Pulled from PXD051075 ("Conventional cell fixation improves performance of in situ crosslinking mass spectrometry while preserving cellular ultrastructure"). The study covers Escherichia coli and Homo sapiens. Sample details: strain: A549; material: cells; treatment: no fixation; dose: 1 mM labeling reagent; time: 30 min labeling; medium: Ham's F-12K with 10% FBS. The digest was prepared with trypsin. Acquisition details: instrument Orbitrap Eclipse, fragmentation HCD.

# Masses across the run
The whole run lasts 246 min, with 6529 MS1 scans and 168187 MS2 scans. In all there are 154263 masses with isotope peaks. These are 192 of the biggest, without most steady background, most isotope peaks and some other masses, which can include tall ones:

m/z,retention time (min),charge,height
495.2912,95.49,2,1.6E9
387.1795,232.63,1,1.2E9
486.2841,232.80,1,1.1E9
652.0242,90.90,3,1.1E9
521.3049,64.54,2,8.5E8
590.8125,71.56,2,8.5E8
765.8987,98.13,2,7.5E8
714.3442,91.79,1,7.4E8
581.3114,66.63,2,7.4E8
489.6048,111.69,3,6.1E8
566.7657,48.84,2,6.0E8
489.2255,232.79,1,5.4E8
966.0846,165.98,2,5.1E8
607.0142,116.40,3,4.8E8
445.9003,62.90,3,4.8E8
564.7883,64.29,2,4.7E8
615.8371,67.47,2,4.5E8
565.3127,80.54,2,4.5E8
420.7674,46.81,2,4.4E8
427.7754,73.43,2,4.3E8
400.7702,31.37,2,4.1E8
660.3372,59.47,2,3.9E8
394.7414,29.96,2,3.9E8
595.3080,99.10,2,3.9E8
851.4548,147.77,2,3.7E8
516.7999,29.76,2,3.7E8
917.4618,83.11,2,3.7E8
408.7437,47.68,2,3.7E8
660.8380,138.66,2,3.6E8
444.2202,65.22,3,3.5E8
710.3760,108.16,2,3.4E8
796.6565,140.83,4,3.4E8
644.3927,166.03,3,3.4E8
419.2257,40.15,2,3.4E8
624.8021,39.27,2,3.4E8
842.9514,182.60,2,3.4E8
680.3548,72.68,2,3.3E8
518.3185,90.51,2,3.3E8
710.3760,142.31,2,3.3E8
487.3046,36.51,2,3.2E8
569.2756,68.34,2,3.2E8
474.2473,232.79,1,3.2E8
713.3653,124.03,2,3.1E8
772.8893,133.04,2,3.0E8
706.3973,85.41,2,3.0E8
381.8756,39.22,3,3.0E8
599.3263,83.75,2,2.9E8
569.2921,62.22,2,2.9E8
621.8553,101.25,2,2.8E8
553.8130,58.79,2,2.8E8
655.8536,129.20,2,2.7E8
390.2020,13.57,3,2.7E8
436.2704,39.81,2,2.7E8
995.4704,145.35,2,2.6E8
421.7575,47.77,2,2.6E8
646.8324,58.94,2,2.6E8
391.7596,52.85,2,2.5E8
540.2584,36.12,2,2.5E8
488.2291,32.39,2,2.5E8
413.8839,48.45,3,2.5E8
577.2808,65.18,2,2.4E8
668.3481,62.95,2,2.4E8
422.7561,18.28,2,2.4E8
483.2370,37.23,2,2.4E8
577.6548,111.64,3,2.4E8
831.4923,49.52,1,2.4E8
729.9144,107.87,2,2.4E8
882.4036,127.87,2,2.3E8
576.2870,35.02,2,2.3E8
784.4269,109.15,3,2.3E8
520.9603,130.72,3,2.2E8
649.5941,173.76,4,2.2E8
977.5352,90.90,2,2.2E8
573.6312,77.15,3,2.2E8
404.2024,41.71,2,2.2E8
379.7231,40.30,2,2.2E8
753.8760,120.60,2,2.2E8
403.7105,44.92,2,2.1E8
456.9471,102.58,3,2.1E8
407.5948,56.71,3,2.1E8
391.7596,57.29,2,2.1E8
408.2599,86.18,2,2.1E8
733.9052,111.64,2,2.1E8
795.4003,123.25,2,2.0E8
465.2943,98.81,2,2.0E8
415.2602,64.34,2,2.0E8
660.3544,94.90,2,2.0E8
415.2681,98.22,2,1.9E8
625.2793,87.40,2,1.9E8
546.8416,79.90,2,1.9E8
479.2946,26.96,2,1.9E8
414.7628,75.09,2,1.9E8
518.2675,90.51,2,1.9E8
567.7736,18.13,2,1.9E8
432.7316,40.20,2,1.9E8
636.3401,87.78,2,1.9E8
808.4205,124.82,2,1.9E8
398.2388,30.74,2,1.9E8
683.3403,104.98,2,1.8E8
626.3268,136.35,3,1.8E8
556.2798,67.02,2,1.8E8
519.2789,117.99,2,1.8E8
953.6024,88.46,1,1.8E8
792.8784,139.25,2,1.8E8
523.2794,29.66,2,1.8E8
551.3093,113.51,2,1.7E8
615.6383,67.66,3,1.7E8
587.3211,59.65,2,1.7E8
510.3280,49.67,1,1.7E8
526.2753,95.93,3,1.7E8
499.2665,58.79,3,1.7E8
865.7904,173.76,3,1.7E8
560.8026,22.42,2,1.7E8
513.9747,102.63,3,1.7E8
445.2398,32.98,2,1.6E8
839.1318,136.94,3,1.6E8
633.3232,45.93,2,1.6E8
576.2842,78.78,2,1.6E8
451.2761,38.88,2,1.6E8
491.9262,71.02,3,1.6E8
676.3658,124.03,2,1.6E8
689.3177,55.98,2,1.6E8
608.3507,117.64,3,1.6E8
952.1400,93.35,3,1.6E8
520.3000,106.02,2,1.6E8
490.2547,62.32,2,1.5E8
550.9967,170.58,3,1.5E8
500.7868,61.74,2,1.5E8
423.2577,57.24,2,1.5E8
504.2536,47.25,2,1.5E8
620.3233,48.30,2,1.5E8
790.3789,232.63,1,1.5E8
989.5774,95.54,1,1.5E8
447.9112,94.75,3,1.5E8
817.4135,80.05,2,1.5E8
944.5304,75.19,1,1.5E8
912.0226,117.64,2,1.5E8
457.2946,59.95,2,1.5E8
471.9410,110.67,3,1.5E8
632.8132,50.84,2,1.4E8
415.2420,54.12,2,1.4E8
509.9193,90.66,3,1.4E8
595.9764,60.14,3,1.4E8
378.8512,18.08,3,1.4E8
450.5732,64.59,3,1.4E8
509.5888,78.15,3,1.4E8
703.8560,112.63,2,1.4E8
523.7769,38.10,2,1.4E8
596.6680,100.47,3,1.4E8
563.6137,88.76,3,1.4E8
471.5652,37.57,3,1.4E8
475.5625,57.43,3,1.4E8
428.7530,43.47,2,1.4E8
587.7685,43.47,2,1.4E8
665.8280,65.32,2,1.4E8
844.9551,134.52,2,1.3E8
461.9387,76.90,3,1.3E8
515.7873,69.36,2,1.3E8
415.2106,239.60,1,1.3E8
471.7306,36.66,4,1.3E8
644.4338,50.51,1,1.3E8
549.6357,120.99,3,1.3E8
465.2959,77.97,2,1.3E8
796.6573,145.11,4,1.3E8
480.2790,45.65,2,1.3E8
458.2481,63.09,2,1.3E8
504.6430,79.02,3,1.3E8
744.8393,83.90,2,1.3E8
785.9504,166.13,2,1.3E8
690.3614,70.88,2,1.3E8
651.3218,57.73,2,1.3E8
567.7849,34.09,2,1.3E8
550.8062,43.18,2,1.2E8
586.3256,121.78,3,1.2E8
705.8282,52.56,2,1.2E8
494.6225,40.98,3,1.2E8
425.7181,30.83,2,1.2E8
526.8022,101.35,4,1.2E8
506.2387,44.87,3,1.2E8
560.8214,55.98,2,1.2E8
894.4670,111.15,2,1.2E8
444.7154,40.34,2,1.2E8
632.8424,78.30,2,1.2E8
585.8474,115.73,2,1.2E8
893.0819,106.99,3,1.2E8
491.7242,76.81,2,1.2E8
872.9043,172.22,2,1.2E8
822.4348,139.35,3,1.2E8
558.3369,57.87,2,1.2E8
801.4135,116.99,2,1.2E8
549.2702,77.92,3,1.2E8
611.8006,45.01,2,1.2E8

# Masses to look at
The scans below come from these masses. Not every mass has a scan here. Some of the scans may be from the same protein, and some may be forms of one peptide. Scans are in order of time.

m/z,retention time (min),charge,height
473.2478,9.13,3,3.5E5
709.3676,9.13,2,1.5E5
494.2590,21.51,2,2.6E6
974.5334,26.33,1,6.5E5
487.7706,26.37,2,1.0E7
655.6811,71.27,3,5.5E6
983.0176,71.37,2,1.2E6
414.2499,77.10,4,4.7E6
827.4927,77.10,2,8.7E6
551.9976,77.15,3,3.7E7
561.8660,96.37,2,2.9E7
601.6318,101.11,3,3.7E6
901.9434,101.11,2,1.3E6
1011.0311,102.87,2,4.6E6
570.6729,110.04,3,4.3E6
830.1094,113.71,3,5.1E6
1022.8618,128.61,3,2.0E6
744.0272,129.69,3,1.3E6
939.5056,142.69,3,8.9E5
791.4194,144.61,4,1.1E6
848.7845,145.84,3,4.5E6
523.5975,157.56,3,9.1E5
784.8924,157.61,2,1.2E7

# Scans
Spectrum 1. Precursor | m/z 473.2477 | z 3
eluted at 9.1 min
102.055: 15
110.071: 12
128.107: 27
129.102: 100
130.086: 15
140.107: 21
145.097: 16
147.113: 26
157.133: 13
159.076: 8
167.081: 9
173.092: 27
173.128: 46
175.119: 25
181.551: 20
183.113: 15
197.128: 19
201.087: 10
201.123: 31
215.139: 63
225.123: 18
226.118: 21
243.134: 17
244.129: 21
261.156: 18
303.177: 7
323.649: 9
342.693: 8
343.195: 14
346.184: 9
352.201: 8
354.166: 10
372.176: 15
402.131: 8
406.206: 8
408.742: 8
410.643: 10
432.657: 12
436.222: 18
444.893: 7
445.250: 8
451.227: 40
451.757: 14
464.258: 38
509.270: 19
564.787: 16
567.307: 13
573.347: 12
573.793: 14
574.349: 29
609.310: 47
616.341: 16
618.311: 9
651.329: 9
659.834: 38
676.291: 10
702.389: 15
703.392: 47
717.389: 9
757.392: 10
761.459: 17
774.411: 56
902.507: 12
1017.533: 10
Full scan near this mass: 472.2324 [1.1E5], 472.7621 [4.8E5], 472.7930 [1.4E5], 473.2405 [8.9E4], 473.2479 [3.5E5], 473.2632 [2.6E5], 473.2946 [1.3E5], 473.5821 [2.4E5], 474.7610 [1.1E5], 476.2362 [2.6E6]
Sequence: VTAEDKGTGNK(prop)NK (confidence 85%)
Source protein: Endoplasmic reticulum chaperone BiP (HSPA5, P11021)
Interpreted peaks:
102.055: 15 (Imm-E)
110.071: 12 (none)
128.107: 27 (none)
129.102: 100 (y1-H2O)
130.086: 15 (y1-NH3)
140.107: 21 (none)
145.097: 16 (none)
147.113: 26 (y1)
157.133: 13 (none)
159.076: 8 (none)
167.081: 9 (none)
173.092: 27 (none)
173.128: 46 (a2)
175.119: 25 (none)
181.551: 20 (none)
183.113: 15 (b2-H2O)
197.128: 19 (none)
201.087: 10 (none)
201.123: 31 (b2)
215.139: 63 (none)
225.123: 18 (none)
226.118: 21 (none)
243.134: 17 (none)
244.129: 21 (y2-NH3)
261.156: 18 (y2)
303.177: 7 (none)
323.649: 9 (none)
342.693: 8 (none)
343.195: 14 (none)
346.184: 9 (none)
352.201: 8 (none)
354.166: 10 (none)
372.176: 15 (none)
402.131: 8 (none)
406.206: 8 (none)
408.742: 8 (none)
410.643: 10 (none)
432.657: 12 (none)
436.222: 18 (none)
444.893: 7 (none)
445.250: 8 (none)
451.227: 40 (none)
451.757: 14 (y8++)
464.258: 38 (none)
509.270: 19 (y9++)
564.787: 16 (y10-H2O++)
567.307: 13 (none)
573.347: 12 (none)
573.793: 14 (y10++)
574.349: 29 (none)
609.310: 47 (y11++)
616.341: 16 (y5)
618.311: 9 (none)
651.329: 9 (none)
659.834: 38 (y12++)
676.291: 10 (none)
702.389: 15 (none)
703.392: 47 (none)
717.389: 9 (y6)
757.392: 10 (y7-NH3)
761.459: 17 (none)
774.411: 56 (y7)
902.507: 12 (y8)
1017.533: 10 (y9)

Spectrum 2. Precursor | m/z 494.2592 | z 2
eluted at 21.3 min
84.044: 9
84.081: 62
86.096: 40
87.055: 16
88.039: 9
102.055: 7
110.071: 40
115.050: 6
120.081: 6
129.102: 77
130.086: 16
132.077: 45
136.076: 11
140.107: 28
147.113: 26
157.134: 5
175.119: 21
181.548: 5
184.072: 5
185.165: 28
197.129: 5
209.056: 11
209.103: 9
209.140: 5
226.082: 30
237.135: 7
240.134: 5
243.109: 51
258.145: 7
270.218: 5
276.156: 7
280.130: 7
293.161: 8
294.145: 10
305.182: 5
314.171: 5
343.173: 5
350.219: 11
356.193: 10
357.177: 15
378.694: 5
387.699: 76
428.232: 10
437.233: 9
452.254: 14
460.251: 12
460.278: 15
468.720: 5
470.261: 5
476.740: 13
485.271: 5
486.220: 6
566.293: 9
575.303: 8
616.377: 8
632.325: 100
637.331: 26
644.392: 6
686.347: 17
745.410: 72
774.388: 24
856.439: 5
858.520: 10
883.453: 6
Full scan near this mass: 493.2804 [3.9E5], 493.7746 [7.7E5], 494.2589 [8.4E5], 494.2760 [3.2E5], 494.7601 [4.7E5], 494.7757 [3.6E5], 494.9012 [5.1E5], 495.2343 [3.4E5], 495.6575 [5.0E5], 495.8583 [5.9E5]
Sequence: NQIGDK(prop)EK (confidence 90%)
Source protein: Endoplasmic reticulum chaperone BiP (HSPA5, P11021)
Interpreted peaks:
84.044: 9 (Imm-E-H2O)
84.081: 62 (Imm-K-NH3)
86.096: 40 (Imm-L/I)
87.055: 16 (a1)
88.039: 9 (Imm-D)
102.055: 7 (Imm-E)
110.071: 40 (none)
115.050: 6 (none)
120.081: 6 (none)
129.102: 77 (y1-H2O)
130.086: 16 (y1-NH3)
132.077: 45 (none)
136.076: 11 (none)
140.107: 28 (none)
147.113: 26 (y1)
157.134: 5 (none)
175.119: 21 (none)
181.548: 5 (none)
184.072: 5 (none)
185.165: 28 (none)
197.129: 5 (none)
209.056: 11 (none)
209.103: 9 (none)
209.140: 5 (none)
226.082: 30 (b2-NH3)
237.135: 7 (none)
240.134: 5 (none)
243.109: 51 (b2)
258.145: 7 (y2-H2O)
270.218: 5 (none)
276.156: 7 (y2)
280.130: 7 (none)
293.161: 8 (none)
294.145: 10 (none)
305.182: 5 (none)
314.171: 5 (none)
343.173: 5 (none)
350.219: 11 (none)
356.193: 10 (b3)
357.177: 15 (GDK(prop) internal)
378.694: 5 (none)
387.699: 76 (none)
428.232: 10 (y7-H2O++)
437.233: 9 (y7++)
452.254: 14 (none)
460.251: 12 (none)
460.278: 15 (y3)
468.720: 5 (none)
470.261: 5 (IGDK(prop) internal)
476.740: 13 (none)
485.271: 5 (none)
486.220: 6 (GDK(prop)E internal)
566.293: 9 (none)
575.303: 8 (y4)
616.377: 8 (none)
632.325: 100 (y5)
637.331: 26 (none)
644.392: 6 (none)
686.347: 17 (none)
745.410: 72 (y6)
774.388: 24 (none)
856.439: 5 (y7-NH3)
858.520: 10 (none)
883.453: 6 (none)

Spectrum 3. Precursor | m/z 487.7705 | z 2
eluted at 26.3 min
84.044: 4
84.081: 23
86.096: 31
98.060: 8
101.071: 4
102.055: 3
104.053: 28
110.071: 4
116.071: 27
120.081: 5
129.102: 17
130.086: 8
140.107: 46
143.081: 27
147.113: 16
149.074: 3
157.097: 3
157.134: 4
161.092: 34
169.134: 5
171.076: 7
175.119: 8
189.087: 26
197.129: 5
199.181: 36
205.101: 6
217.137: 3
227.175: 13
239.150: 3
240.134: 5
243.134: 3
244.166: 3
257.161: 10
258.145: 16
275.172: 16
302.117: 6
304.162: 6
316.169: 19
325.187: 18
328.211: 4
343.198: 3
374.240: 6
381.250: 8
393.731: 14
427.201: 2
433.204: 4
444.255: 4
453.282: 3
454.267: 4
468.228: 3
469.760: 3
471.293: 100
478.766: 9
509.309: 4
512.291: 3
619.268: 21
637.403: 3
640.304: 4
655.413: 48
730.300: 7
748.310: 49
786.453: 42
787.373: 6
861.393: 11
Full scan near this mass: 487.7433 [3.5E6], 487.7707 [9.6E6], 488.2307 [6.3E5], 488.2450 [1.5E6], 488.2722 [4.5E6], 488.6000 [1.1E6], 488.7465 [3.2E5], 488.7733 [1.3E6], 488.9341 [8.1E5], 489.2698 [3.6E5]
Sequence: STMK(prop)PVQK (confidence 90%)
Source protein: Endoplasmic reticulum chaperone BiP (HSPA5, P11021)
Interpreted peaks:
84.044: 4 (Imm-Q-NH3)
84.081: 23 (Imm-K-NH3)
86.096: 31 (none)
98.060: 8 (none)
101.071: 4 (Imm-Q)
102.055: 3 (none)
104.053: 28 (Imm-M)
110.071: 4 (none)
116.071: 27 (none)
120.081: 5 (none)
129.102: 17 (y1-H2O)
130.086: 8 (y1-NH3)
140.107: 46 (none)
143.081: 27 (none)
147.113: 16 (y1)
149.074: 3 (none)
157.097: 3 (none)
157.134: 4 (none)
161.092: 34 (a2)
169.134: 5 (PV-CO internal)
171.076: 7 (b2-H2O)
175.119: 8 (none)
189.087: 26 (b2)
197.129: 5 (PV internal)
199.181: 36 (none)
205.101: 6 (none)
217.137: 3 (none)
227.175: 13 (none)
239.150: 3 (none)
240.134: 5 (none)
243.134: 3 (none)
244.166: 3 (none)
257.161: 10 (y2-H2O)
258.145: 16 (y2-NH3)
275.172: 16 (y2)
302.117: 6 (b3-H2O)
304.162: 6 (none)
316.169: 19 (MK(prop) internal)
325.187: 18 (PVQ internal)
328.211: 4 (y5++)
343.198: 3 (none)
374.240: 6 (y3)
381.250: 8 (K(prop)PV internal)
393.731: 14 (y6++)
427.201: 2 (none)
433.204: 4 (none)
444.255: 4 (y7++)
453.282: 3 (y4-H2O)
454.267: 4 (y4-NH3)
468.228: 3 (none)
469.760: 3 (none)
471.293: 100 (y4)
478.766: 9 (precursor-H2O++)
509.309: 4 (K(prop)PVQ internal)
512.291: 3 (MK(prop)PV internal)
619.268: 21 (none)
637.403: 3 (none)
640.304: 4 (none)
655.413: 48 (y5)
730.300: 7 (none)
748.310: 49 (none)
786.453: 42 (y6)
787.373: 6 (none)
861.393: 11 (none)

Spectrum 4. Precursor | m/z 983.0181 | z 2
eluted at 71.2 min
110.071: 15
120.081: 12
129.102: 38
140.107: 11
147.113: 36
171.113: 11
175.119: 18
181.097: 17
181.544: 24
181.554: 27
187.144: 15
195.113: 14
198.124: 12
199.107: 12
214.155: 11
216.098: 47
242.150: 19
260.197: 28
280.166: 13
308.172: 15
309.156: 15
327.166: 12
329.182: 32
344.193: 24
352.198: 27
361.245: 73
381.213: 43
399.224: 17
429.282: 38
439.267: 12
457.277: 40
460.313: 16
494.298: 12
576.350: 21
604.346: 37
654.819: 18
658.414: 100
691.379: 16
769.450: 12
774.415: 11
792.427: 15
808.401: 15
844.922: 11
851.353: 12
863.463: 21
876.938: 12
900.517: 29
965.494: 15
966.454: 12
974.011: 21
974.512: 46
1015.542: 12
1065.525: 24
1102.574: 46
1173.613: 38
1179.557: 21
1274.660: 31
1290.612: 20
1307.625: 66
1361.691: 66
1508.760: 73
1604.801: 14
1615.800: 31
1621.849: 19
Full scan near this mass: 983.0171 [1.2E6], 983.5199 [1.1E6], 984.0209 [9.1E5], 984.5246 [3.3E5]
Sequence: KSQIFSTASDNQPTVTIK (confidence 99%)
Source protein: Endoplasmic reticulum chaperone BiP (HSPA5, P11021)
Interpreted peaks:
110.071: 15 (none)
120.081: 12 (Imm-F)
129.102: 38 (y1-H2O)
140.107: 11 (none)
147.113: 36 (y1)
171.113: 11 (none)
175.119: 18 (none)
181.097: 17 (none)
181.544: 24 (none)
181.554: 27 (none)
187.144: 15 (none)
195.113: 14 (none)
198.124: 12 (b2-H2O)
199.107: 12 (b2-NH3)
214.155: 11 (QI-CO internal)
216.098: 47 (SQ internal)
242.150: 19 (QI internal)
260.197: 28 (y2)
280.166: 13 (none)
308.172: 15 (none)
309.156: 15 (none)
327.166: 12 (b3-NH3)
329.182: 32 (SQI internal)
344.193: 24 (b3)
352.198: 27 (none)
361.245: 73 (y3)
381.213: 43 (none)
399.224: 17 (PTVT internal)
429.282: 38 (a4)
439.267: 12 (b4-H2O)
457.277: 40 (b4)
460.313: 16 (y4)
494.298: 12 (none)
576.350: 21 (a5)
604.346: 37 (b5)
654.819: 18 (none)
658.414: 100 (y6)
691.379: 16 (b6)
769.450: 12 (y7-NH3)
774.415: 11 (b7-H2O)
792.427: 15 (b7)
808.401: 15 (none)
844.922: 11 (none)
851.353: 12 (none)
863.463: 21 (b8)
876.938: 12 (none)
900.517: 29 (y8)
965.494: 15 (none)
966.454: 12 (none)
974.011: 21 (precursor-H2O++)
974.512: 46 (precursor-NH3++)
1015.542: 12 (y9)
1065.525: 24 (b10)
1102.574: 46 (y10)
1173.613: 38 (y11)
1179.557: 21 (b11)
1274.660: 31 (y12)
1290.612: 20 (none)
1307.625: 66 (b12)
1361.691: 66 (y13)
1508.760: 73 (y14)
1604.801: 14 (b15)
1615.800: 31 (none)
1621.849: 19 (y15)

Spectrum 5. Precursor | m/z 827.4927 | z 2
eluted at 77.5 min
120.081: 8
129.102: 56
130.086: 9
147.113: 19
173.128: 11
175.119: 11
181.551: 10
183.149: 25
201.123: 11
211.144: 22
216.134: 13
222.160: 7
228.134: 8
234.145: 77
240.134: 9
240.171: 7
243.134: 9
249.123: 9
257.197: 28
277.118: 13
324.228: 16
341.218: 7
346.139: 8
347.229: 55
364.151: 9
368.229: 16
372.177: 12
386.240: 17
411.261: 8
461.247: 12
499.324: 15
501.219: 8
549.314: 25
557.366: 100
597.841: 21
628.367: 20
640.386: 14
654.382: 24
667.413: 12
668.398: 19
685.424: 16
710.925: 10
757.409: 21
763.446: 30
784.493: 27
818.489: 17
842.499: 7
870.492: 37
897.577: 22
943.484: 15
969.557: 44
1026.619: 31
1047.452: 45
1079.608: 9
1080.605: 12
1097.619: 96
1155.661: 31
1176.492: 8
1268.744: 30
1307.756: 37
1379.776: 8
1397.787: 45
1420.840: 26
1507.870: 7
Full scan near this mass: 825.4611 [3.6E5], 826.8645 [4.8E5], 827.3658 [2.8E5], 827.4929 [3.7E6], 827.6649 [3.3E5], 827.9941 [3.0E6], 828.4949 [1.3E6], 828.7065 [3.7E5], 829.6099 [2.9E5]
Sequence: KKELEEIVQPIISK (confidence 99%)
Source protein: Endoplasmic reticulum chaperone BiP (HSPA5, P11021)
Interpreted peaks:
120.081: 8 (none)
129.102: 56 (y1-H2O)
130.086: 9 (y1-NH3)
147.113: 19 (y1)
173.128: 11 (IS-CO internal)
175.119: 11 (none)
181.551: 10 (none)
183.149: 25 (PI-CO internal)
201.123: 11 (IS internal)
211.144: 22 (PI internal)
216.134: 13 (y2-H2O)
222.160: 7 (none)
228.134: 8 (VQ internal)
234.145: 77 (y2)
240.134: 9 (none)
240.171: 7 (b2-NH3)
243.134: 9 (EL internal)
249.123: 9 (none)
257.197: 28 (b2)
277.118: 13 (none)
324.228: 16 (PII internal)
341.218: 7 (IVQ internal)
346.139: 8 (none)
347.229: 55 (y3)
364.151: 9 (none)
368.229: 16 (b3-H2O)
372.177: 12 (ELE internal)
386.240: 17 (b3)
411.261: 8 (PIIS internal)
461.247: 12 (none)
499.324: 15 (b4)
501.219: 8 (ELEE internal)
549.314: 25 (b9++)
557.366: 100 (y5)
597.841: 21 (b10++)
628.367: 20 (b5)
640.386: 14 (none)
654.382: 24 (b11++)
667.413: 12 (y6-H2O)
668.398: 19 (y6-NH3)
685.424: 16 (y6)
710.925: 10 (b12++)
757.409: 21 (b6)
763.446: 30 (y13++)
784.493: 27 (y7)
818.489: 17 (precursor-H2O++)
842.499: 7 (a7)
870.492: 37 (b7)
897.577: 22 (y8)
943.484: 15 (none)
969.557: 44 (b8)
1026.619: 31 (y9)
1047.452: 45 (none)
1079.608: 9 (b9-H2O)
1080.605: 12 (none)
1097.619: 96 (b9)
1155.661: 31 (y10)
1176.492: 8 (none)
1268.744: 30 (y11)
1307.756: 37 (b11)
1379.776: 8 (y12-H2O)
1397.787: 45 (y12)
1420.840: 26 (b12)
1507.870: 7 (b13)

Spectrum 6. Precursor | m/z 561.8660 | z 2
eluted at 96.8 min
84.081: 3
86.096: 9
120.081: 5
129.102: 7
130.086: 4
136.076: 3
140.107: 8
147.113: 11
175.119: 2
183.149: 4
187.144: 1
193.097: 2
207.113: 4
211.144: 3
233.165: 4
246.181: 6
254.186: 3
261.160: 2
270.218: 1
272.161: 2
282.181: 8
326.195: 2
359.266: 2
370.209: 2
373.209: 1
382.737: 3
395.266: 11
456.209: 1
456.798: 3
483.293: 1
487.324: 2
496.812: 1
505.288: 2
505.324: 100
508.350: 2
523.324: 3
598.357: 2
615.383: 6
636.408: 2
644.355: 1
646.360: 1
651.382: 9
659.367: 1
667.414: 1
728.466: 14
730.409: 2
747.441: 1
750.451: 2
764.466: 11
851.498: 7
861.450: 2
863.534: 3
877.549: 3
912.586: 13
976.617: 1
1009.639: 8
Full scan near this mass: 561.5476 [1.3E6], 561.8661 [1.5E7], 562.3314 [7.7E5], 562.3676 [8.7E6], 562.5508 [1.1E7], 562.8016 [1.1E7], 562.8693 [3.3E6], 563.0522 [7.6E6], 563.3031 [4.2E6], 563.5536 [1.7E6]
Sequence: IPK(prop)IQQLVK (confidence 90%)
Source protein: Endoplasmic reticulum chaperone BiP (HSPA5, P11021)
Interpreted peaks:
84.081: 3 (Imm-K-NH3)
86.096: 9 (Imm-L/I)
120.081: 5 (none)
129.102: 7 (y1-H2O)
130.086: 4 (y1-NH3)
136.076: 3 (none)
140.107: 8 (none)
147.113: 11 (y1)
175.119: 2 (none)
183.149: 4 (a2)
187.144: 1 (none)
193.097: 2 (none)
207.113: 4 (none)
211.144: 3 (b2)
233.165: 4 (none)
246.181: 6 (y2)
254.186: 3 (PK(prop)-CO internal)
261.160: 2 (none)
270.218: 1 (none)
272.161: 2 (none)
282.181: 8 (PK(prop) internal)
326.195: 2 (none)
359.266: 2 (y3)
370.209: 2 (IQQ internal)
373.209: 1 (none)
382.737: 3 (b6++)
395.266: 11 (b3)
456.209: 1 (none)
456.798: 3 (y7++)
483.293: 1 (IQQL internal)
487.324: 2 (y4)
496.812: 1 (y8-NH3++)
505.288: 2 (none)
505.324: 100 (y8++)
508.350: 2 (b4)
523.324: 3 (PK(prop)IQ internal)
598.357: 2 (y5-NH3)
615.383: 6 (y5)
636.408: 2 (b5)
644.355: 1 (none)
646.360: 1 (none)
651.382: 9 (PK(prop)IQQ internal)
659.367: 1 (none)
667.414: 1 (none)
728.466: 14 (y6)
730.409: 2 (none)
747.441: 1 (b6-NH3)
750.451: 2 (none)
764.466: 11 (b6)
851.498: 7 (none)
861.450: 2 (none)
863.534: 3 (none)
877.549: 3 (b7)
912.586: 13 (y7)
976.617: 1 (b8)
1009.639: 8 (y8)

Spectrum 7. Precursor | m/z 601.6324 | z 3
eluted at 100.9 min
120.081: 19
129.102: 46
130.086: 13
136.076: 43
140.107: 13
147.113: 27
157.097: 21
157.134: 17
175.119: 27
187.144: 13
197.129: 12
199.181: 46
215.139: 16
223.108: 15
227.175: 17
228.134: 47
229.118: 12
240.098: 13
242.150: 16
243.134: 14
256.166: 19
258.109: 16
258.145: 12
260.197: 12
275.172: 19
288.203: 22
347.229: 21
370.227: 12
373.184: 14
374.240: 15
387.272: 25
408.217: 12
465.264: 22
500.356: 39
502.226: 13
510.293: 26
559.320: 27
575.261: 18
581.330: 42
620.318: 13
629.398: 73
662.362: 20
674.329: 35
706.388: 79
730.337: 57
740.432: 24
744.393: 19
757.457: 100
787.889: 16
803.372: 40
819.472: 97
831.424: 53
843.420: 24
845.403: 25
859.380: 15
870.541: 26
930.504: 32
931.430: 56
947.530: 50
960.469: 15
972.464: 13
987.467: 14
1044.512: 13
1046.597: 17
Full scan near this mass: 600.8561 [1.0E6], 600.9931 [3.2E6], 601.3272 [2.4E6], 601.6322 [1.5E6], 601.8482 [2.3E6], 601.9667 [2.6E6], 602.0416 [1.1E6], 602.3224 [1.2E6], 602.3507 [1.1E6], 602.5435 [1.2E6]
Sequence: IDTRN(deam)ELESYAYSLK (confidence 95%)
Source protein: Endoplasmic reticulum chaperone BiP (HSPA5, P11021)
Interpreted peaks:
120.081: 19 (none)
129.102: 46 (y1-H2O)
130.086: 13 (y1-NH3)
136.076: 43 (Imm-Y)
140.107: 13 (none)
147.113: 27 (y1)
157.097: 21 (none)
157.134: 17 (none)
175.119: 27 (none)
187.144: 13 (none)
197.129: 12 (none)
199.181: 46 (none)
215.139: 16 (none)
223.108: 15 (none)
227.175: 17 (none)
228.134: 47 (none)
229.118: 12 (b2)
240.098: 13 (none)
242.150: 16 (none)
243.134: 14 (none)
256.166: 19 (none)
258.109: 16 (none)
258.145: 12 (none)
260.197: 12 (y2)
275.172: 19 (none)
288.203: 22 (none)
347.229: 21 (y3)
370.227: 12 (none)
373.184: 14 (DTR internal)
374.240: 15 (none)
387.272: 25 (none)
408.217: 12 (none)
465.264: 22 (none)
500.356: 39 (none)
502.226: 13 (TRN(deam)E internal)
510.293: 26 (y4)
559.320: 27 (none)
575.261: 18 (none)
581.330: 42 (y5)
620.318: 13 (none)
629.398: 73 (none)
662.362: 20 (none)
674.329: 35 (none)
706.388: 79 (none)
730.337: 57 (b6)
740.432: 24 (none)
744.393: 19 (y6)
757.457: 100 (none)
787.889: 16 (y13++)
803.372: 40 (none)
819.472: 97 (none)
831.424: 53 (y7)
843.420: 24 (b7)
845.403: 25 (y14++)
859.380: 15 (none)
870.541: 26 (none)
930.504: 32 (none)
931.430: 56 (none)
947.530: 50 (none)
960.469: 15 (y8)
972.464: 13 (b8)
987.467: 14 (none)
1044.512: 13 (none)
1046.597: 17 (none)

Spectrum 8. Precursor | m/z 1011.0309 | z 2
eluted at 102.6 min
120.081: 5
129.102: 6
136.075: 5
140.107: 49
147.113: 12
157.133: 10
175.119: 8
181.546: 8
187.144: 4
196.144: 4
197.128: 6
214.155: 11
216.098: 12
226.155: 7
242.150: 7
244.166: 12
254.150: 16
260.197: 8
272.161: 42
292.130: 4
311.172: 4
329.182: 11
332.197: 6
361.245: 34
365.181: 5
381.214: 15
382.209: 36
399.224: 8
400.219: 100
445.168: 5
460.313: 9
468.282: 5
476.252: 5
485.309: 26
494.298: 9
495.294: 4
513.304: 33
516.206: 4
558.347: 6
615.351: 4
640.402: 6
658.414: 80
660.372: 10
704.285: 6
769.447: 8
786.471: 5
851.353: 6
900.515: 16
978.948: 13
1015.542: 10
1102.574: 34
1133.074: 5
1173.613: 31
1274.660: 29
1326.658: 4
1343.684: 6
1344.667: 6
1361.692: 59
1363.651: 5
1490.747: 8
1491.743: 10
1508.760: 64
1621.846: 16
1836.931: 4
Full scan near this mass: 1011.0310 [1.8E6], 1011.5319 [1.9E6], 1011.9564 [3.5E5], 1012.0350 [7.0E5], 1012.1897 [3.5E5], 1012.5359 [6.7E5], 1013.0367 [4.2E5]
Relative to scan 4, this peptide measures about 56.03 Da heavier. Shared peaks include that scan's y8, y9, y10, y11, y12, y13, y14 and y15. Shifted by that mass: scan 4's b3 to 400.22, b4 to 513.30, b5 to 660.37, b12 to 1363.65.
Sequence: K(prop)SQIFSTASDNQPTVTIK (confidence 90%)
Source protein: Endoplasmic reticulum chaperone BiP (HSPA5, P11021)
Interpreted peaks:
120.081: 5 (Imm-F)
129.102: 6 (y1-H2O)
136.075: 5 (none)
140.107: 49 (none)
147.113: 12 (y1)
157.133: 10 (a1)
175.119: 8 (none)
181.546: 8 (none)
187.144: 4 (none)
196.144: 4 (none)
197.128: 6 (none)
214.155: 11 (QI-CO internal)
216.098: 12 (SQ internal)
226.155: 7 (none)
242.150: 7 (QI internal)
244.166: 12 (a2)
254.150: 16 (b2-H2O)
260.197: 8 (y2)
272.161: 42 (b2)
292.130: 4 (none)
311.172: 4 (SQI-H2O internal)
329.182: 11 (SQI internal)
332.197: 6 (none)
361.245: 34 (y3)
365.181: 5 (none)
381.214: 15 (none)
382.209: 36 (b3-H2O)
399.224: 8 (PTVT internal)
400.219: 100 (b3)
445.168: 5 (SDNQ internal)
460.313: 9 (y4)
468.282: 5 (none)
476.252: 5 (SQIF internal)
485.309: 26 (a4)
494.298: 9 (none)
495.294: 4 (b4-H2O)
513.304: 33 (b4)
516.206: 4 (none)
558.347: 6 (none)
615.351: 4 (none)
640.402: 6 (y6-H2O)
658.414: 80 (y6)
660.372: 10 (b5)
704.285: 6 (none)
769.447: 8 (y7-NH3)
786.471: 5 (y7)
851.353: 6 (none)
900.515: 16 (y8)
978.948: 13 (none)
1015.542: 10 (y9)
1102.574: 34 (y10)
1133.074: 5 (none)
1173.613: 31 (y11)
1274.660: 29 (y12)
1326.658: 4 (none)
1343.684: 6 (y13-H2O)
1344.667: 6 (y13-NH3)
1361.692: 59 (y13)
1363.651: 5 (b12)
1490.747: 8 (y14-H2O)
1491.743: 10 (y14-NH3)
1508.760: 64 (y14)
1621.846: 16 (y15)
1836.931: 4 (y17)

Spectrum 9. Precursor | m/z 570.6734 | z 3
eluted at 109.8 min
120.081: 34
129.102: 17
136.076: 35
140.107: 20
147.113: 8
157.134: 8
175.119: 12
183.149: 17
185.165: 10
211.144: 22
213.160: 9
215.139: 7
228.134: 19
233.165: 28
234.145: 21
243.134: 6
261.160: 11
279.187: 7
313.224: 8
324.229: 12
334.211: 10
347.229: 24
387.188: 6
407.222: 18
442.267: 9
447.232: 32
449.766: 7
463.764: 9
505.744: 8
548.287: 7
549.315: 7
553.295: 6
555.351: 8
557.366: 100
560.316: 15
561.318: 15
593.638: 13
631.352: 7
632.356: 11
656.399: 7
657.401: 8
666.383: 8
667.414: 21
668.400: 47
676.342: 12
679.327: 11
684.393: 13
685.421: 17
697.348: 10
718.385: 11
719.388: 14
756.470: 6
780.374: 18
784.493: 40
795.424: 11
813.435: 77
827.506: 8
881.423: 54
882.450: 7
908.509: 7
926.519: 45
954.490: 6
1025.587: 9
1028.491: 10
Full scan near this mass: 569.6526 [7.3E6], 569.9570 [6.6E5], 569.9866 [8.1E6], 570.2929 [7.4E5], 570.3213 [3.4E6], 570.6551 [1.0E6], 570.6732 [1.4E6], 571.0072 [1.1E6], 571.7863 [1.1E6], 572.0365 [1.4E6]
Relative to scan 5, the neutral mass is about 56.03 Da heavier. The peaks in common include that scan's y1, y2, y3, y5, y6 and y7. Shifted by that mass: scan 5's b2 to 313.22, b3 to 442.27, b4 to 555.35, b5 to 684.39, b6 to 813.44.
Sequence: KK(prop)ELEEIVQPIISK (confidence 70%) / K(prop)KELEEIVQPIISK (confidence 20%)
Source protein: Endoplasmic reticulum chaperone BiP (HSPA5, P11021)
Interpreted peaks (best match):
120.081: 34 (none)
129.102: 17 (y1-H2O)
136.076: 35 (none)
140.107: 20 (none)
147.113: 8 (y1)
157.134: 8 (none)
175.119: 12 (none)
183.149: 17 (PI-CO internal)
185.165: 10 (IV-CO internal)
211.144: 22 (PI internal)
213.160: 9 (IV internal)
215.139: 7 (EL-CO internal)
228.134: 19 (VQ internal)
233.165: 28 (none)
234.145: 21 (y2)
243.134: 6 (EL internal)
261.160: 11 (none)
279.187: 7 (y5++)
313.224: 8 (b2)
324.229: 12 (PII internal)
334.211: 10 (y6-H2O++)
347.229: 24 (y3)
387.188: 6 (none)
407.222: 18 (b6++)
442.267: 9 (b3)
447.232: 32 (none)
449.766: 7 (none)
463.764: 9 (b7++)
505.744: 8 (none)
548.287: 7 (none)
549.315: 7 (none)
553.295: 6 (none)
555.351: 8 (b4)
557.366: 100 (y5)
560.316: 15 (none)
561.318: 15 (none)
593.638: 13 (none)
631.352: 7 (none)
632.356: 11 (none)
656.399: 7 (a5)
657.401: 8 (none)
666.383: 8 (b5-H2O)
667.414: 21 (y6-H2O)
668.400: 47 (y6-NH3)
676.342: 12 (none)
679.327: 11 (none)
684.393: 13 (b5)
685.421: 17 (y6)
697.348: 10 (none)
718.385: 11 (none)
719.388: 14 (none)
756.470: 6 (none)
780.374: 18 (none)
784.493: 40 (y7)
795.424: 11 (b6-H2O)
813.435: 77 (b6)
827.506: 8 (none)
881.423: 54 (none)
882.450: 7 (none)
908.509: 7 (b7-H2O)
926.519: 45 (b7)
954.490: 6 (none)
1025.587: 9 (b8)
1028.491: 10 (none)

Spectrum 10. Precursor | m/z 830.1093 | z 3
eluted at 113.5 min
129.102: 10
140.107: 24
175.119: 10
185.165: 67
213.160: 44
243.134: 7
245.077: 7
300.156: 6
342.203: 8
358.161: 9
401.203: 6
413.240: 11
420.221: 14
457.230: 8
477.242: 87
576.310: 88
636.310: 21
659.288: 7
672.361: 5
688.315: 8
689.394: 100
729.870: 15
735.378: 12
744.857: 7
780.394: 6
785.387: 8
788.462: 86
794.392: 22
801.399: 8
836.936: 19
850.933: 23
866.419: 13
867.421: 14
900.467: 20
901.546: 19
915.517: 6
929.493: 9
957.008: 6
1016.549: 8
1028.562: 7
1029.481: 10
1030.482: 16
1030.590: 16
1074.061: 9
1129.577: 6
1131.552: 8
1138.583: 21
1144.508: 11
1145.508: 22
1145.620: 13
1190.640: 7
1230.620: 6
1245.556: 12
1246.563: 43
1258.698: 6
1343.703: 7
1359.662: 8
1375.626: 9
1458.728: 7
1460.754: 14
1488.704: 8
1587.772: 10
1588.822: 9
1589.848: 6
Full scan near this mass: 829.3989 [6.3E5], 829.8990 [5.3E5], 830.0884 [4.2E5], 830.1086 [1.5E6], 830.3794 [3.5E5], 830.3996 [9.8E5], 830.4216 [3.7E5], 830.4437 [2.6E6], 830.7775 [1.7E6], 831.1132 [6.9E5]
Sequence: VLEDSDLKKSDIDEIVLVGGSTR (confidence 99%)
Source protein: Endoplasmic reticulum chaperone BiP (HSPA5, P11021)
Interpreted peaks:
129.102: 10 (none)
140.107: 24 (none)
175.119: 10 (y1)
185.165: 67 (a2)
213.160: 44 (b2)
243.134: 7 (LE internal)
245.077: 7 (ED internal)
300.156: 6 (none)
342.203: 8 (b3)
358.161: 9 (LED internal)
401.203: 6 (none)
413.240: 11 (none)
420.221: 14 (y4)
457.230: 8 (b4)
477.242: 87 (y5)
576.310: 88 (y6)
636.310: 21 (none)
659.288: 7 (b6)
672.361: 5 (b12++)
688.315: 8 (none)
689.394: 100 (y7)
729.870: 15 (b13++)
735.378: 12 (none)
744.857: 7 (none)
780.394: 6 (none)
785.387: 8 (b14-H2O++)
788.462: 86 (y8)
794.392: 22 (b14++)
801.399: 8 (none)
836.936: 19 (none)
850.933: 23 (b15++)
866.419: 13 (none)
867.421: 14 (none)
900.467: 20 (b8)
901.546: 19 (y9)
915.517: 6 (y17++)
929.493: 9 (none)
957.008: 6 (b17++)
1016.549: 8 (y19++)
1028.562: 7 (b9)
1029.481: 10 (none)
1030.482: 16 (none)
1030.590: 16 (y10)
1074.061: 9 (y20++)
1129.577: 6 (y21-H2O++)
1131.552: 8 (none)
1138.583: 21 (y21++)
1144.508: 11 (none)
1145.508: 22 (none)
1145.620: 13 (y11)
1190.640: 7 (none)
1230.620: 6 (b11)
1245.556: 12 (none)
1246.563: 43 (none)
1258.698: 6 (y12)
1343.703: 7 (b12)
1359.662: 8 (none)
1375.626: 9 (none)
1458.728: 7 (b13)
1460.754: 14 (y14)
1488.704: 8 (none)
1587.772: 10 (b14)
1588.822: 9 (none)
1589.848: 6 (none)

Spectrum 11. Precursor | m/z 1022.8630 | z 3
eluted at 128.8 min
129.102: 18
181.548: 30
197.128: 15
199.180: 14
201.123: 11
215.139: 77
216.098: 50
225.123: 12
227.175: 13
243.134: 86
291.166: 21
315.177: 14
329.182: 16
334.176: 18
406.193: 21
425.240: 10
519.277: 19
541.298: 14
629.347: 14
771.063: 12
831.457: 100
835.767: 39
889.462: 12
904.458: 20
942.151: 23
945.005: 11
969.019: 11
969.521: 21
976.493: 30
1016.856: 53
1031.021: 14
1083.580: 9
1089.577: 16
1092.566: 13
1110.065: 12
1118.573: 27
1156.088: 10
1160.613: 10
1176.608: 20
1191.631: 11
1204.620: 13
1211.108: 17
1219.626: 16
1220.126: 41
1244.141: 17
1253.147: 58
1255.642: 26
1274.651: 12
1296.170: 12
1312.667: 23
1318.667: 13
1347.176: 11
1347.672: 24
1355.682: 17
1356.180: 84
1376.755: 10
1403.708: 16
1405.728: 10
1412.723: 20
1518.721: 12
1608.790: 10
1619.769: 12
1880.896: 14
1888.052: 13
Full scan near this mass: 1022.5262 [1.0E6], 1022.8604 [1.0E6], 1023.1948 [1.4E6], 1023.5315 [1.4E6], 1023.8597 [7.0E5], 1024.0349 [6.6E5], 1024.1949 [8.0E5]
Sequence: SQIFSTASDNQPTVTIK(cam)VYEGERPLTK (confidence 40%)
Source protein: Endoplasmic reticulum chaperone BiP (HSPA5, P11021), if the peptide is right
Interpreted peaks:
129.102: 18 (y1-H2O)
181.548: 30 (none)
197.128: 15 (none)
199.180: 14 (none)
201.123: 11 (none)
215.139: 77 (none)
216.098: 50 (b2)
225.123: 12 (none)
227.175: 13 (none)
243.134: 86 (none)
291.166: 21 (none)
315.177: 14 (none)
329.182: 16 (b3)
334.176: 18 (none)
406.193: 21 (none)
425.240: 10 (none)
519.277: 19 (none)
541.298: 14 (none)
629.347: 14 (none)
771.063: 12 (none)
831.457: 100 (none)
835.767: 39 (none)
889.462: 12 (none)
904.458: 20 (none)
942.151: 23 (none)
945.005: 11 (none)
969.019: 11 (none)
969.521: 21 (none)
976.493: 30 (none)
1016.856: 53 (precursor-H2O+++)
1031.021: 14 (none)
1083.580: 9 (none)
1089.577: 16 (none)
1092.566: 13 (y9)
1110.065: 12 (none)
1118.573: 27 (none)
1156.088: 10 (none)
1160.613: 10 (none)
1176.608: 20 (none)
1191.631: 11 (y10)
1204.620: 13 (none)
1211.108: 17 (none)
1219.626: 16 (none)
1220.126: 41 (none)
1244.141: 17 (y22-NH3++)
1253.147: 58 (none)
1255.642: 26 (none)
1274.651: 12 (none)
1296.170: 12 (y23++)
1312.667: 23 (none)
1318.667: 13 (none)
1347.176: 11 (none)
1347.672: 24 (none)
1355.682: 17 (none)
1356.180: 84 (none)
1376.755: 10 (y11)
1403.708: 16 (none)
1405.728: 10 (none)
1412.723: 20 (none)
1518.721: 12 (none)
1608.790: 10 (none)
1619.769: 12 (none)
1880.896: 14 (none)
1888.052: 13 (y16)

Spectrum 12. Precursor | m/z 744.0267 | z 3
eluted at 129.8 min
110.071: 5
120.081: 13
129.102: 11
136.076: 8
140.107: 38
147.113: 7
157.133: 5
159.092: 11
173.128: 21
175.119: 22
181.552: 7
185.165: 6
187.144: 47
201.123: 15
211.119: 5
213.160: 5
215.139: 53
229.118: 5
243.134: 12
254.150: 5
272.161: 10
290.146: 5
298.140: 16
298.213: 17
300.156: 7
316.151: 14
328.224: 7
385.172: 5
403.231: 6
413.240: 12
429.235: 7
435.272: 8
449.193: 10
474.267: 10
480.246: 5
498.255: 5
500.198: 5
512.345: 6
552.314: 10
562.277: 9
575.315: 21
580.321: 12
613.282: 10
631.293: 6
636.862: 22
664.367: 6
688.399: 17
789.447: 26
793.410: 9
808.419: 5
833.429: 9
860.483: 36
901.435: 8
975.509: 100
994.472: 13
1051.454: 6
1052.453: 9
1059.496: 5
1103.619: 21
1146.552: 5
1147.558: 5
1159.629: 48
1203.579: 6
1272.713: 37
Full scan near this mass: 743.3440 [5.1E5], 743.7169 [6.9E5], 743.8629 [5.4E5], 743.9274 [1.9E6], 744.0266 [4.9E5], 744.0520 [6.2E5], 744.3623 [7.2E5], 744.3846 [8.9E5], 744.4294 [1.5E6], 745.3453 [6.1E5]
Sequence: IEWLESHQDADIEDFK(prop)AK (confidence 40%)
Source protein: Endoplasmic reticulum chaperone BiP (HSPA5, P11021), if the peptide is right
Interpreted peaks:
110.071: 5 (Imm-H)
120.081: 13 (Imm-F)
129.102: 11 (y1-H2O)
136.076: 8 (none)
140.107: 38 (none)
147.113: 7 (y1)
157.133: 5 (none)
159.092: 11 (Imm-W)
173.128: 21 (none)
175.119: 22 (none)
181.552: 7 (none)
185.165: 6 (none)
187.144: 47 (none)
201.123: 15 (y2-NH3)
211.119: 5 (none)
213.160: 5 (none)
215.139: 53 (a2)
229.118: 5 (none)
243.134: 12 (b2)
254.150: 5 (none)
272.161: 10 (none)
290.146: 5 (none)
298.140: 16 (none)
298.213: 17 (none)
300.156: 7 (none)
316.151: 14 (none)
328.224: 7 (none)
385.172: 5 (none)
403.231: 6 (none)
413.240: 12 (none)
429.235: 7 (none)
435.272: 8 (none)
449.193: 10 (none)
474.267: 10 (none)
480.246: 5 (none)
498.255: 5 (none)
500.198: 5 (none)
512.345: 6 (none)
552.314: 10 (none)
562.277: 9 (none)
575.315: 21 (none)
580.321: 12 (none)
613.282: 10 (none)
631.293: 6 (none)
636.862: 22 (none)
664.367: 6 (y5)
688.399: 17 (none)
789.447: 26 (none)
793.410: 9 (y6)
808.419: 5 (none)
833.429: 9 (none)
860.483: 36 (none)
901.435: 8 (y15++)
975.509: 100 (none)
994.472: 13 (y16++)
1051.454: 6 (none)
1052.453: 9 (none)
1059.496: 5 (none)
1103.619: 21 (none)
1146.552: 5 (none)
1147.558: 5 (none)
1159.629: 48 (none)
1203.579: 6 (none)
1272.713: 37 (none)

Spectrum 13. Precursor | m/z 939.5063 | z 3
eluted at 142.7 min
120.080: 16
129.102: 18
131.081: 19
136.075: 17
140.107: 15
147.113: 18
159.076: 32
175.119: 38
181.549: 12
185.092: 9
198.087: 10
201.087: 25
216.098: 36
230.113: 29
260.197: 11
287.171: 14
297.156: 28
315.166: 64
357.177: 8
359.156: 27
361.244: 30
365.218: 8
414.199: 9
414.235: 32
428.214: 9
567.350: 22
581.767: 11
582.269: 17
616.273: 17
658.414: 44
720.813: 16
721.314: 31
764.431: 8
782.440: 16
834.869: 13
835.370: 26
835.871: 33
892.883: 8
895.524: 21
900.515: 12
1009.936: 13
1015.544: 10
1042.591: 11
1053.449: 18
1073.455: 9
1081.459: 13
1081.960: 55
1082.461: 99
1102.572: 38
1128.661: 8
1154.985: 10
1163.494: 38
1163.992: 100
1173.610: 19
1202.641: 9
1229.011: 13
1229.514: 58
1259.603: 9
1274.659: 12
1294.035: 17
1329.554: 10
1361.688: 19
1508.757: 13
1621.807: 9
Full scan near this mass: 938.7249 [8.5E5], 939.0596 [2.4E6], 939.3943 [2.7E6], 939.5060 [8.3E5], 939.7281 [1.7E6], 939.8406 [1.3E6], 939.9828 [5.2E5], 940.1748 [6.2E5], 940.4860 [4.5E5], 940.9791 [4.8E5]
Against scan 8, this peptide measures about 795.45 Da heavier. Shared peaks include scan 8's y6, y8, y9, y10, y11, y12, y13 and y14.
Sequence: NTVVPTK(prop)K(prop)SQIFSTASDNQPTVTIK (confidence 90%)
Source protein: Endoplasmic reticulum chaperone BiP (HSPA5, P11021)
Interpreted peaks:
120.080: 16 (Imm-F)
129.102: 18 (y1-H2O)
131.081: 19 (none)
136.075: 17 (none)
140.107: 15 (none)
147.113: 18 (y1)
159.076: 32 (none)
175.119: 38 (none)
181.549: 12 (none)
185.092: 9 (none)
198.087: 10 (b2-H2O)
201.087: 25 (none)
216.098: 36 (b2)
230.113: 29 (none)
260.197: 11 (y2)
287.171: 14 (a3)
297.156: 28 (b3-H2O)
315.166: 64 (b3)
357.177: 8 (none)
359.156: 27 (none)
361.244: 30 (y3)
365.218: 8 (none)
414.199: 9 (none)
414.235: 32 (b4)
428.214: 9 (none)
567.350: 22 (PTK(prop)K(prop) internal)
581.767: 11 (none)
582.269: 17 (none)
616.273: 17 (none)
658.414: 44 (y6)
720.813: 16 (none)
721.314: 31 (none)
764.431: 8 (none)
782.440: 16 (PTK(prop)K(prop)SQ internal)
834.869: 13 (none)
835.370: 26 (none)
835.871: 33 (none)
892.883: 8 (none)
895.524: 21 (none)
900.515: 12 (y8)
1009.936: 13 (none)
1015.544: 10 (y9)
1042.591: 11 (none)
1053.449: 18 (none)
1073.455: 9 (none)
1081.459: 13 (none)
1081.960: 55 (none)
1082.461: 99 (none)
1102.572: 38 (y10)
1128.661: 8 (none)
1154.985: 10 (none)
1163.494: 38 (none)
1163.992: 100 (none)
1173.610: 19 (y11)
1202.641: 9 (none)
1229.011: 13 (none)
1229.514: 58 (none)
1259.603: 9 (none)
1274.659: 12 (y12)
1294.035: 17 (none)
1329.554: 10 (none)
1361.688: 19 (y13)
1508.757: 13 (y14)
1621.807: 9 (none)

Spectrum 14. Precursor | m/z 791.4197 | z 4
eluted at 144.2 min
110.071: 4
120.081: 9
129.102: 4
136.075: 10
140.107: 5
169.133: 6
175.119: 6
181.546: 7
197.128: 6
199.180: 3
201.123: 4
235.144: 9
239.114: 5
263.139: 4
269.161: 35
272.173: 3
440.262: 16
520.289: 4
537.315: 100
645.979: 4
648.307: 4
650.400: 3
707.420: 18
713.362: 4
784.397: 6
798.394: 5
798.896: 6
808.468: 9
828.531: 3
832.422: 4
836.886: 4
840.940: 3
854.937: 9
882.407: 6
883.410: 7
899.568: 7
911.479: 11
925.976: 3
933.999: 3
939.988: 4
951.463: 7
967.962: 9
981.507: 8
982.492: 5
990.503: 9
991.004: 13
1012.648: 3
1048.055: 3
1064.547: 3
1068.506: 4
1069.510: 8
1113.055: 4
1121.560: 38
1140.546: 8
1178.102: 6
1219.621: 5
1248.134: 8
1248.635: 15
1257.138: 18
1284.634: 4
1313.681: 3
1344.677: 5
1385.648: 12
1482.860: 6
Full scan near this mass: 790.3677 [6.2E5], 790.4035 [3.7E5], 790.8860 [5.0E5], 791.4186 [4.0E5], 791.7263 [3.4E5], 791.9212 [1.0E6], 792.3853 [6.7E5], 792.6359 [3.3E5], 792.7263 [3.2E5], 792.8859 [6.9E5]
Sequence: VYEGERPLTK(prop)DNHLLGTFDLTGIPPAPR (confidence 80%)
Source protein: Endoplasmic reticulum chaperone BiP (HSPA5, P11021), if the peptide is right
Interpreted peaks:
110.071: 4 (Imm-H)
120.081: 9 (Imm-F)
129.102: 4 (none)
136.075: 10 (Imm-Y)
140.107: 5 (none)
169.133: 6 (none)
175.119: 6 (y1)
181.546: 7 (none)
197.128: 6 (none)
199.180: 3 (none)
201.123: 4 (none)
235.144: 9 (a2)
239.114: 5 (none)
263.139: 4 (b2)
269.161: 35 (y5++)
272.173: 3 (y2)
440.262: 16 (y4)
520.289: 4 (y5-NH3)
537.315: 100 (y5)
645.979: 4 (none)
648.307: 4 (none)
650.400: 3 (y6)
707.420: 18 (y7)
713.362: 4 (none)
784.397: 6 (none)
798.394: 5 (b13++)
798.896: 6 (b13++ 13C)
808.468: 9 (y8)
828.531: 3 (none)
832.422: 4 (none)
836.886: 4 (none)
840.940: 3 (none)
854.937: 9 (b14++)
882.407: 6 (none)
883.410: 7 (none)
899.568: 7 (none)
911.479: 11 (b15++)
925.976: 3 (none)
933.999: 3 (none)
939.988: 4 (b16++)
951.463: 7 (none)
967.962: 9 (none)
981.507: 8 (b17-H2O++)
982.492: 5 (none)
990.503: 9 (none)
991.004: 13 (none)
1012.648: 3 (none)
1048.055: 3 (none)
1064.547: 3 (none)
1068.506: 4 (none)
1069.510: 8 (none)
1113.055: 4 (b19-NH3++)
1121.560: 38 (b19++)
1140.546: 8 (none)
1178.102: 6 (b20++)
1219.621: 5 (b21-H2O++)
1248.134: 8 (b22-H2O++)
1248.635: 15 (b22-NH3++)
1257.138: 18 (b22++)
1284.634: 4 (none)
1313.681: 3 (b23++)
1344.677: 5 (b11)
1385.648: 12 (none)
1482.860: 6 (none)

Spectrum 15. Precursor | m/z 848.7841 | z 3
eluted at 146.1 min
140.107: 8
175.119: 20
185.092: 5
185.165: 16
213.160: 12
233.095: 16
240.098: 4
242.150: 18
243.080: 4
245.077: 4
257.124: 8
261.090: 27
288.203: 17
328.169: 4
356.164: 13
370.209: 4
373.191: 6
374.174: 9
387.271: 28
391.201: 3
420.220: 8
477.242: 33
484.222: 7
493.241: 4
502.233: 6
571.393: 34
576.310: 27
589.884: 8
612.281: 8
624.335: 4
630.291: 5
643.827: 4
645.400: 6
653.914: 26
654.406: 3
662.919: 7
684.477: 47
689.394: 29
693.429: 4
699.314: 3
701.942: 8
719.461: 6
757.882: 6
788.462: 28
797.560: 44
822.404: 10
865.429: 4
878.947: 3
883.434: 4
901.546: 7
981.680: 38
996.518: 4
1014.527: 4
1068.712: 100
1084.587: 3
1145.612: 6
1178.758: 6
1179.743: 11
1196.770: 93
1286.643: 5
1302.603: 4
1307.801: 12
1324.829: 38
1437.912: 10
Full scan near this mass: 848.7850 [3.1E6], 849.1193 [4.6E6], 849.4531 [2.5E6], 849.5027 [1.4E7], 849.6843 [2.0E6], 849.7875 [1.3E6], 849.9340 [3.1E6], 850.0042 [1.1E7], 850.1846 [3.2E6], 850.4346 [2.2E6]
Sequence: VLEDSDLKK(prop)SDIDEIVLVGGSTR (confidence 50%) / VLEDSDLK(prop)KSDIDEIVLVGGSTR (confidence 25%)
Source protein: Endoplasmic reticulum chaperone BiP (HSPA5, P11021), if the peptide is right
Interpreted peaks (best match):
140.107: 8 (none)
175.119: 20 (y1)
185.092: 5 (none)
185.165: 16 (a2)
213.160: 12 (b2)
233.095: 16 (none)
240.098: 4 (none)
242.150: 18 (none)
243.080: 4 (none)
245.077: 4 (none)
257.124: 8 (none)
261.090: 27 (none)
288.203: 17 (none)
328.169: 4 (none)
356.164: 13 (none)
370.209: 4 (none)
373.191: 6 (none)
374.174: 9 (none)
387.271: 28 (none)
391.201: 3 (none)
420.220: 8 (y4)
477.242: 33 (y5)
484.222: 7 (none)
493.241: 4 (none)
502.233: 6 (none)
571.393: 34 (none)
576.310: 27 (y6)
589.884: 8 (none)
612.281: 8 (none)
624.335: 4 (none)
630.291: 5 (none)
643.827: 4 (b11++)
645.400: 6 (none)
653.914: 26 (none)
654.406: 3 (none)
662.919: 7 (none)
684.477: 47 (none)
689.394: 29 (y7)
693.429: 4 (none)
699.314: 3 (none)
701.942: 8 (none)
719.461: 6 (none)
757.882: 6 (b13++)
788.462: 28 (y8)
797.560: 44 (none)
822.404: 10 (b14++)
865.429: 4 (none)
878.947: 3 (b15++)
883.434: 4 (b8-NH3)
901.546: 7 (y9)
981.680: 38 (none)
996.518: 4 (none)
1014.527: 4 (none)
1068.712: 100 (none)
1084.587: 3 (b9)
1145.612: 6 (y11)
1178.758: 6 (none)
1179.743: 11 (none)
1196.770: 93 (none)
1286.643: 5 (b11)
1302.603: 4 (none)
1307.801: 12 (none)
1324.829: 38 (none)
1437.912: 10 (none)

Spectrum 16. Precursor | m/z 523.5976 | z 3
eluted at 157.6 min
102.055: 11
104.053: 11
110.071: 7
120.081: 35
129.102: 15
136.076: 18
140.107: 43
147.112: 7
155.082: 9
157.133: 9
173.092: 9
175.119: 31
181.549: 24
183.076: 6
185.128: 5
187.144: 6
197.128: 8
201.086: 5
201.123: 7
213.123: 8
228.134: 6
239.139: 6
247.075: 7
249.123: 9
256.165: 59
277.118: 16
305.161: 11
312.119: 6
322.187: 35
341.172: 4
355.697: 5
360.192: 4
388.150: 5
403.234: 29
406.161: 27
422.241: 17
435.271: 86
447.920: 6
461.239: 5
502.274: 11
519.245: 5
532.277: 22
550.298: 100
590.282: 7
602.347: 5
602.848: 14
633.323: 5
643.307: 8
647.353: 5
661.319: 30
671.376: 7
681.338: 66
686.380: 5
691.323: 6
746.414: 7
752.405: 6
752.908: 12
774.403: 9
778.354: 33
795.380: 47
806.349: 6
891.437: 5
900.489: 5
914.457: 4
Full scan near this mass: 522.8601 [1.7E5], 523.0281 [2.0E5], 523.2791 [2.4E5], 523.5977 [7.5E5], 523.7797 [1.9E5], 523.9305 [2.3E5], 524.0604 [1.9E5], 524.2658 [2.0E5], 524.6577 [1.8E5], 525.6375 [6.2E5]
Sequence: AK(prop)FEELNMDLFR (confidence 90%)
Source protein: Endoplasmic reticulum chaperone BiP (HSPA5, P11021)
Interpreted peaks:
102.055: 11 (Imm-E)
104.053: 11 (Imm-M)
110.071: 7 (none)
120.081: 35 (Imm-F)
129.102: 15 (none)
136.076: 18 (none)
140.107: 43 (none)
147.112: 7 (none)
155.082: 9 (none)
157.133: 9 (none)
173.092: 9 (none)
175.119: 31 (y1)
181.549: 24 (none)
183.076: 6 (none)
185.128: 5 (none)
187.144: 6 (none)
197.128: 8 (none)
201.086: 5 (none)
201.123: 7 (none)
213.123: 8 (none)
228.134: 6 (LN internal)
239.139: 6 (b2-NH3)
247.075: 7 (MD internal)
249.123: 9 (FE-CO internal)
256.165: 59 (b2)
277.118: 16 (FE internal)
305.161: 11 (y2-NH3)
312.119: 6 (none)
322.187: 35 (y2)
341.172: 4 (y5++)
355.697: 5 (none)
360.192: 4 (none)
388.150: 5 (FEE-H2O internal)
403.234: 29 (b3)
406.161: 27 (FEE internal)
422.241: 17 (none)
435.271: 86 (y3)
447.920: 6 (none)
461.239: 5 (K(prop)FE internal)
502.274: 11 (none)
519.245: 5 (FEEL internal)
532.277: 22 (b4)
550.298: 100 (y4)
590.282: 7 (K(prop)FEE internal)
602.347: 5 (none)
602.848: 14 (none)
633.323: 5 (a5)
643.307: 8 (b5-H2O)
647.353: 5 (none)
661.319: 30 (b5)
671.376: 7 (none)
681.338: 66 (y5)
686.380: 5 (none)
691.323: 6 (none)
746.414: 7 (none)
752.405: 6 (none)
752.908: 12 (none)
774.403: 9 (b6)
778.354: 33 (y6-NH3)
795.380: 47 (y6)
806.349: 6 (none)
891.437: 5 (y7-NH3)
900.489: 5 (none)
914.457: 4 (none)

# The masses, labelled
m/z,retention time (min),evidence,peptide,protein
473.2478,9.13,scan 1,VTAEDKGTGNK(prop)NK,HSPA5
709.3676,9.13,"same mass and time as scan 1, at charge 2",VTAEDKGTGNK(prop)NK,HSPA5
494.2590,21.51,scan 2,NQIGDK(prop)EK,HSPA5
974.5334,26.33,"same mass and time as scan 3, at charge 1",STMK(prop)PVQK,HSPA5
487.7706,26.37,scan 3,STMK(prop)PVQK,HSPA5
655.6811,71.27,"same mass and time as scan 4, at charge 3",KSQIFSTASDNQPTVTIK,HSPA5
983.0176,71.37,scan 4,KSQIFSTASDNQPTVTIK,HSPA5
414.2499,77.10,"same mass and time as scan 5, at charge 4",KKELEEIVQPIISK,HSPA5
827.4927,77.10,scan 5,KKELEEIVQPIISK,HSPA5
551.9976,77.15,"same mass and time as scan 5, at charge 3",KKELEEIVQPIISK,HSPA5
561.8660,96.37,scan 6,IPK(prop)IQQLVK,HSPA5
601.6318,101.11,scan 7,IDTRN(deam)ELESYAYSLK,HSPA5
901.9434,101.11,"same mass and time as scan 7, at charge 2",IDTRN(deam)ELESYAYSLK,HSPA5
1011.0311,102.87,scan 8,K(prop)SQIFSTASDNQPTVTIK,HSPA5
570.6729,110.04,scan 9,KK(prop)ELEEIVQPIISK (site uncertain),HSPA5
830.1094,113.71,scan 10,VLEDSDLKKSDIDEIVLVGGSTR,HSPA5
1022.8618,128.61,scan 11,SQIFSTASDNQPTVTIK(cam)VYEGERPLTK (only a guess),"HSPA5, if the peptide is right"
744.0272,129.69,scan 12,IEWLESHQDADIEDFK(prop)AK (only a guess),"HSPA5, if the peptide is right"
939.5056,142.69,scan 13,NTVVPTK(prop)K(prop)SQIFSTASDNQPTVTIK,HSPA5
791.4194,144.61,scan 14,VYEGERPLTK(prop)DNHLLGTFDLTGIPPAPR (uncertain),"HSPA5, if the peptide is right"
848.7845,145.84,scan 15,VLEDSDLKK(prop)SDIDEIVLVGGSTR (only a guess),"HSPA5, if the peptide is right"
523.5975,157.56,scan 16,AK(prop)FEELNMDLFR,HSPA5
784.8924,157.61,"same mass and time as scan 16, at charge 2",AK(prop)FEELNMDLFR,HSPA5

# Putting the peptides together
- Scans 1, 2, 3, 4, 5, 6, 7, 8, 9, 10, 13 and 16: 10 peptides of Endoplasmic reticulum chaperone BiP (HSPA5, P11021). These scans cover residues 325-376, 440-464, 511-523, 559-581 and 620-633 of its 654 residues. Scans 11, 12, 14 and 15 may belong here too.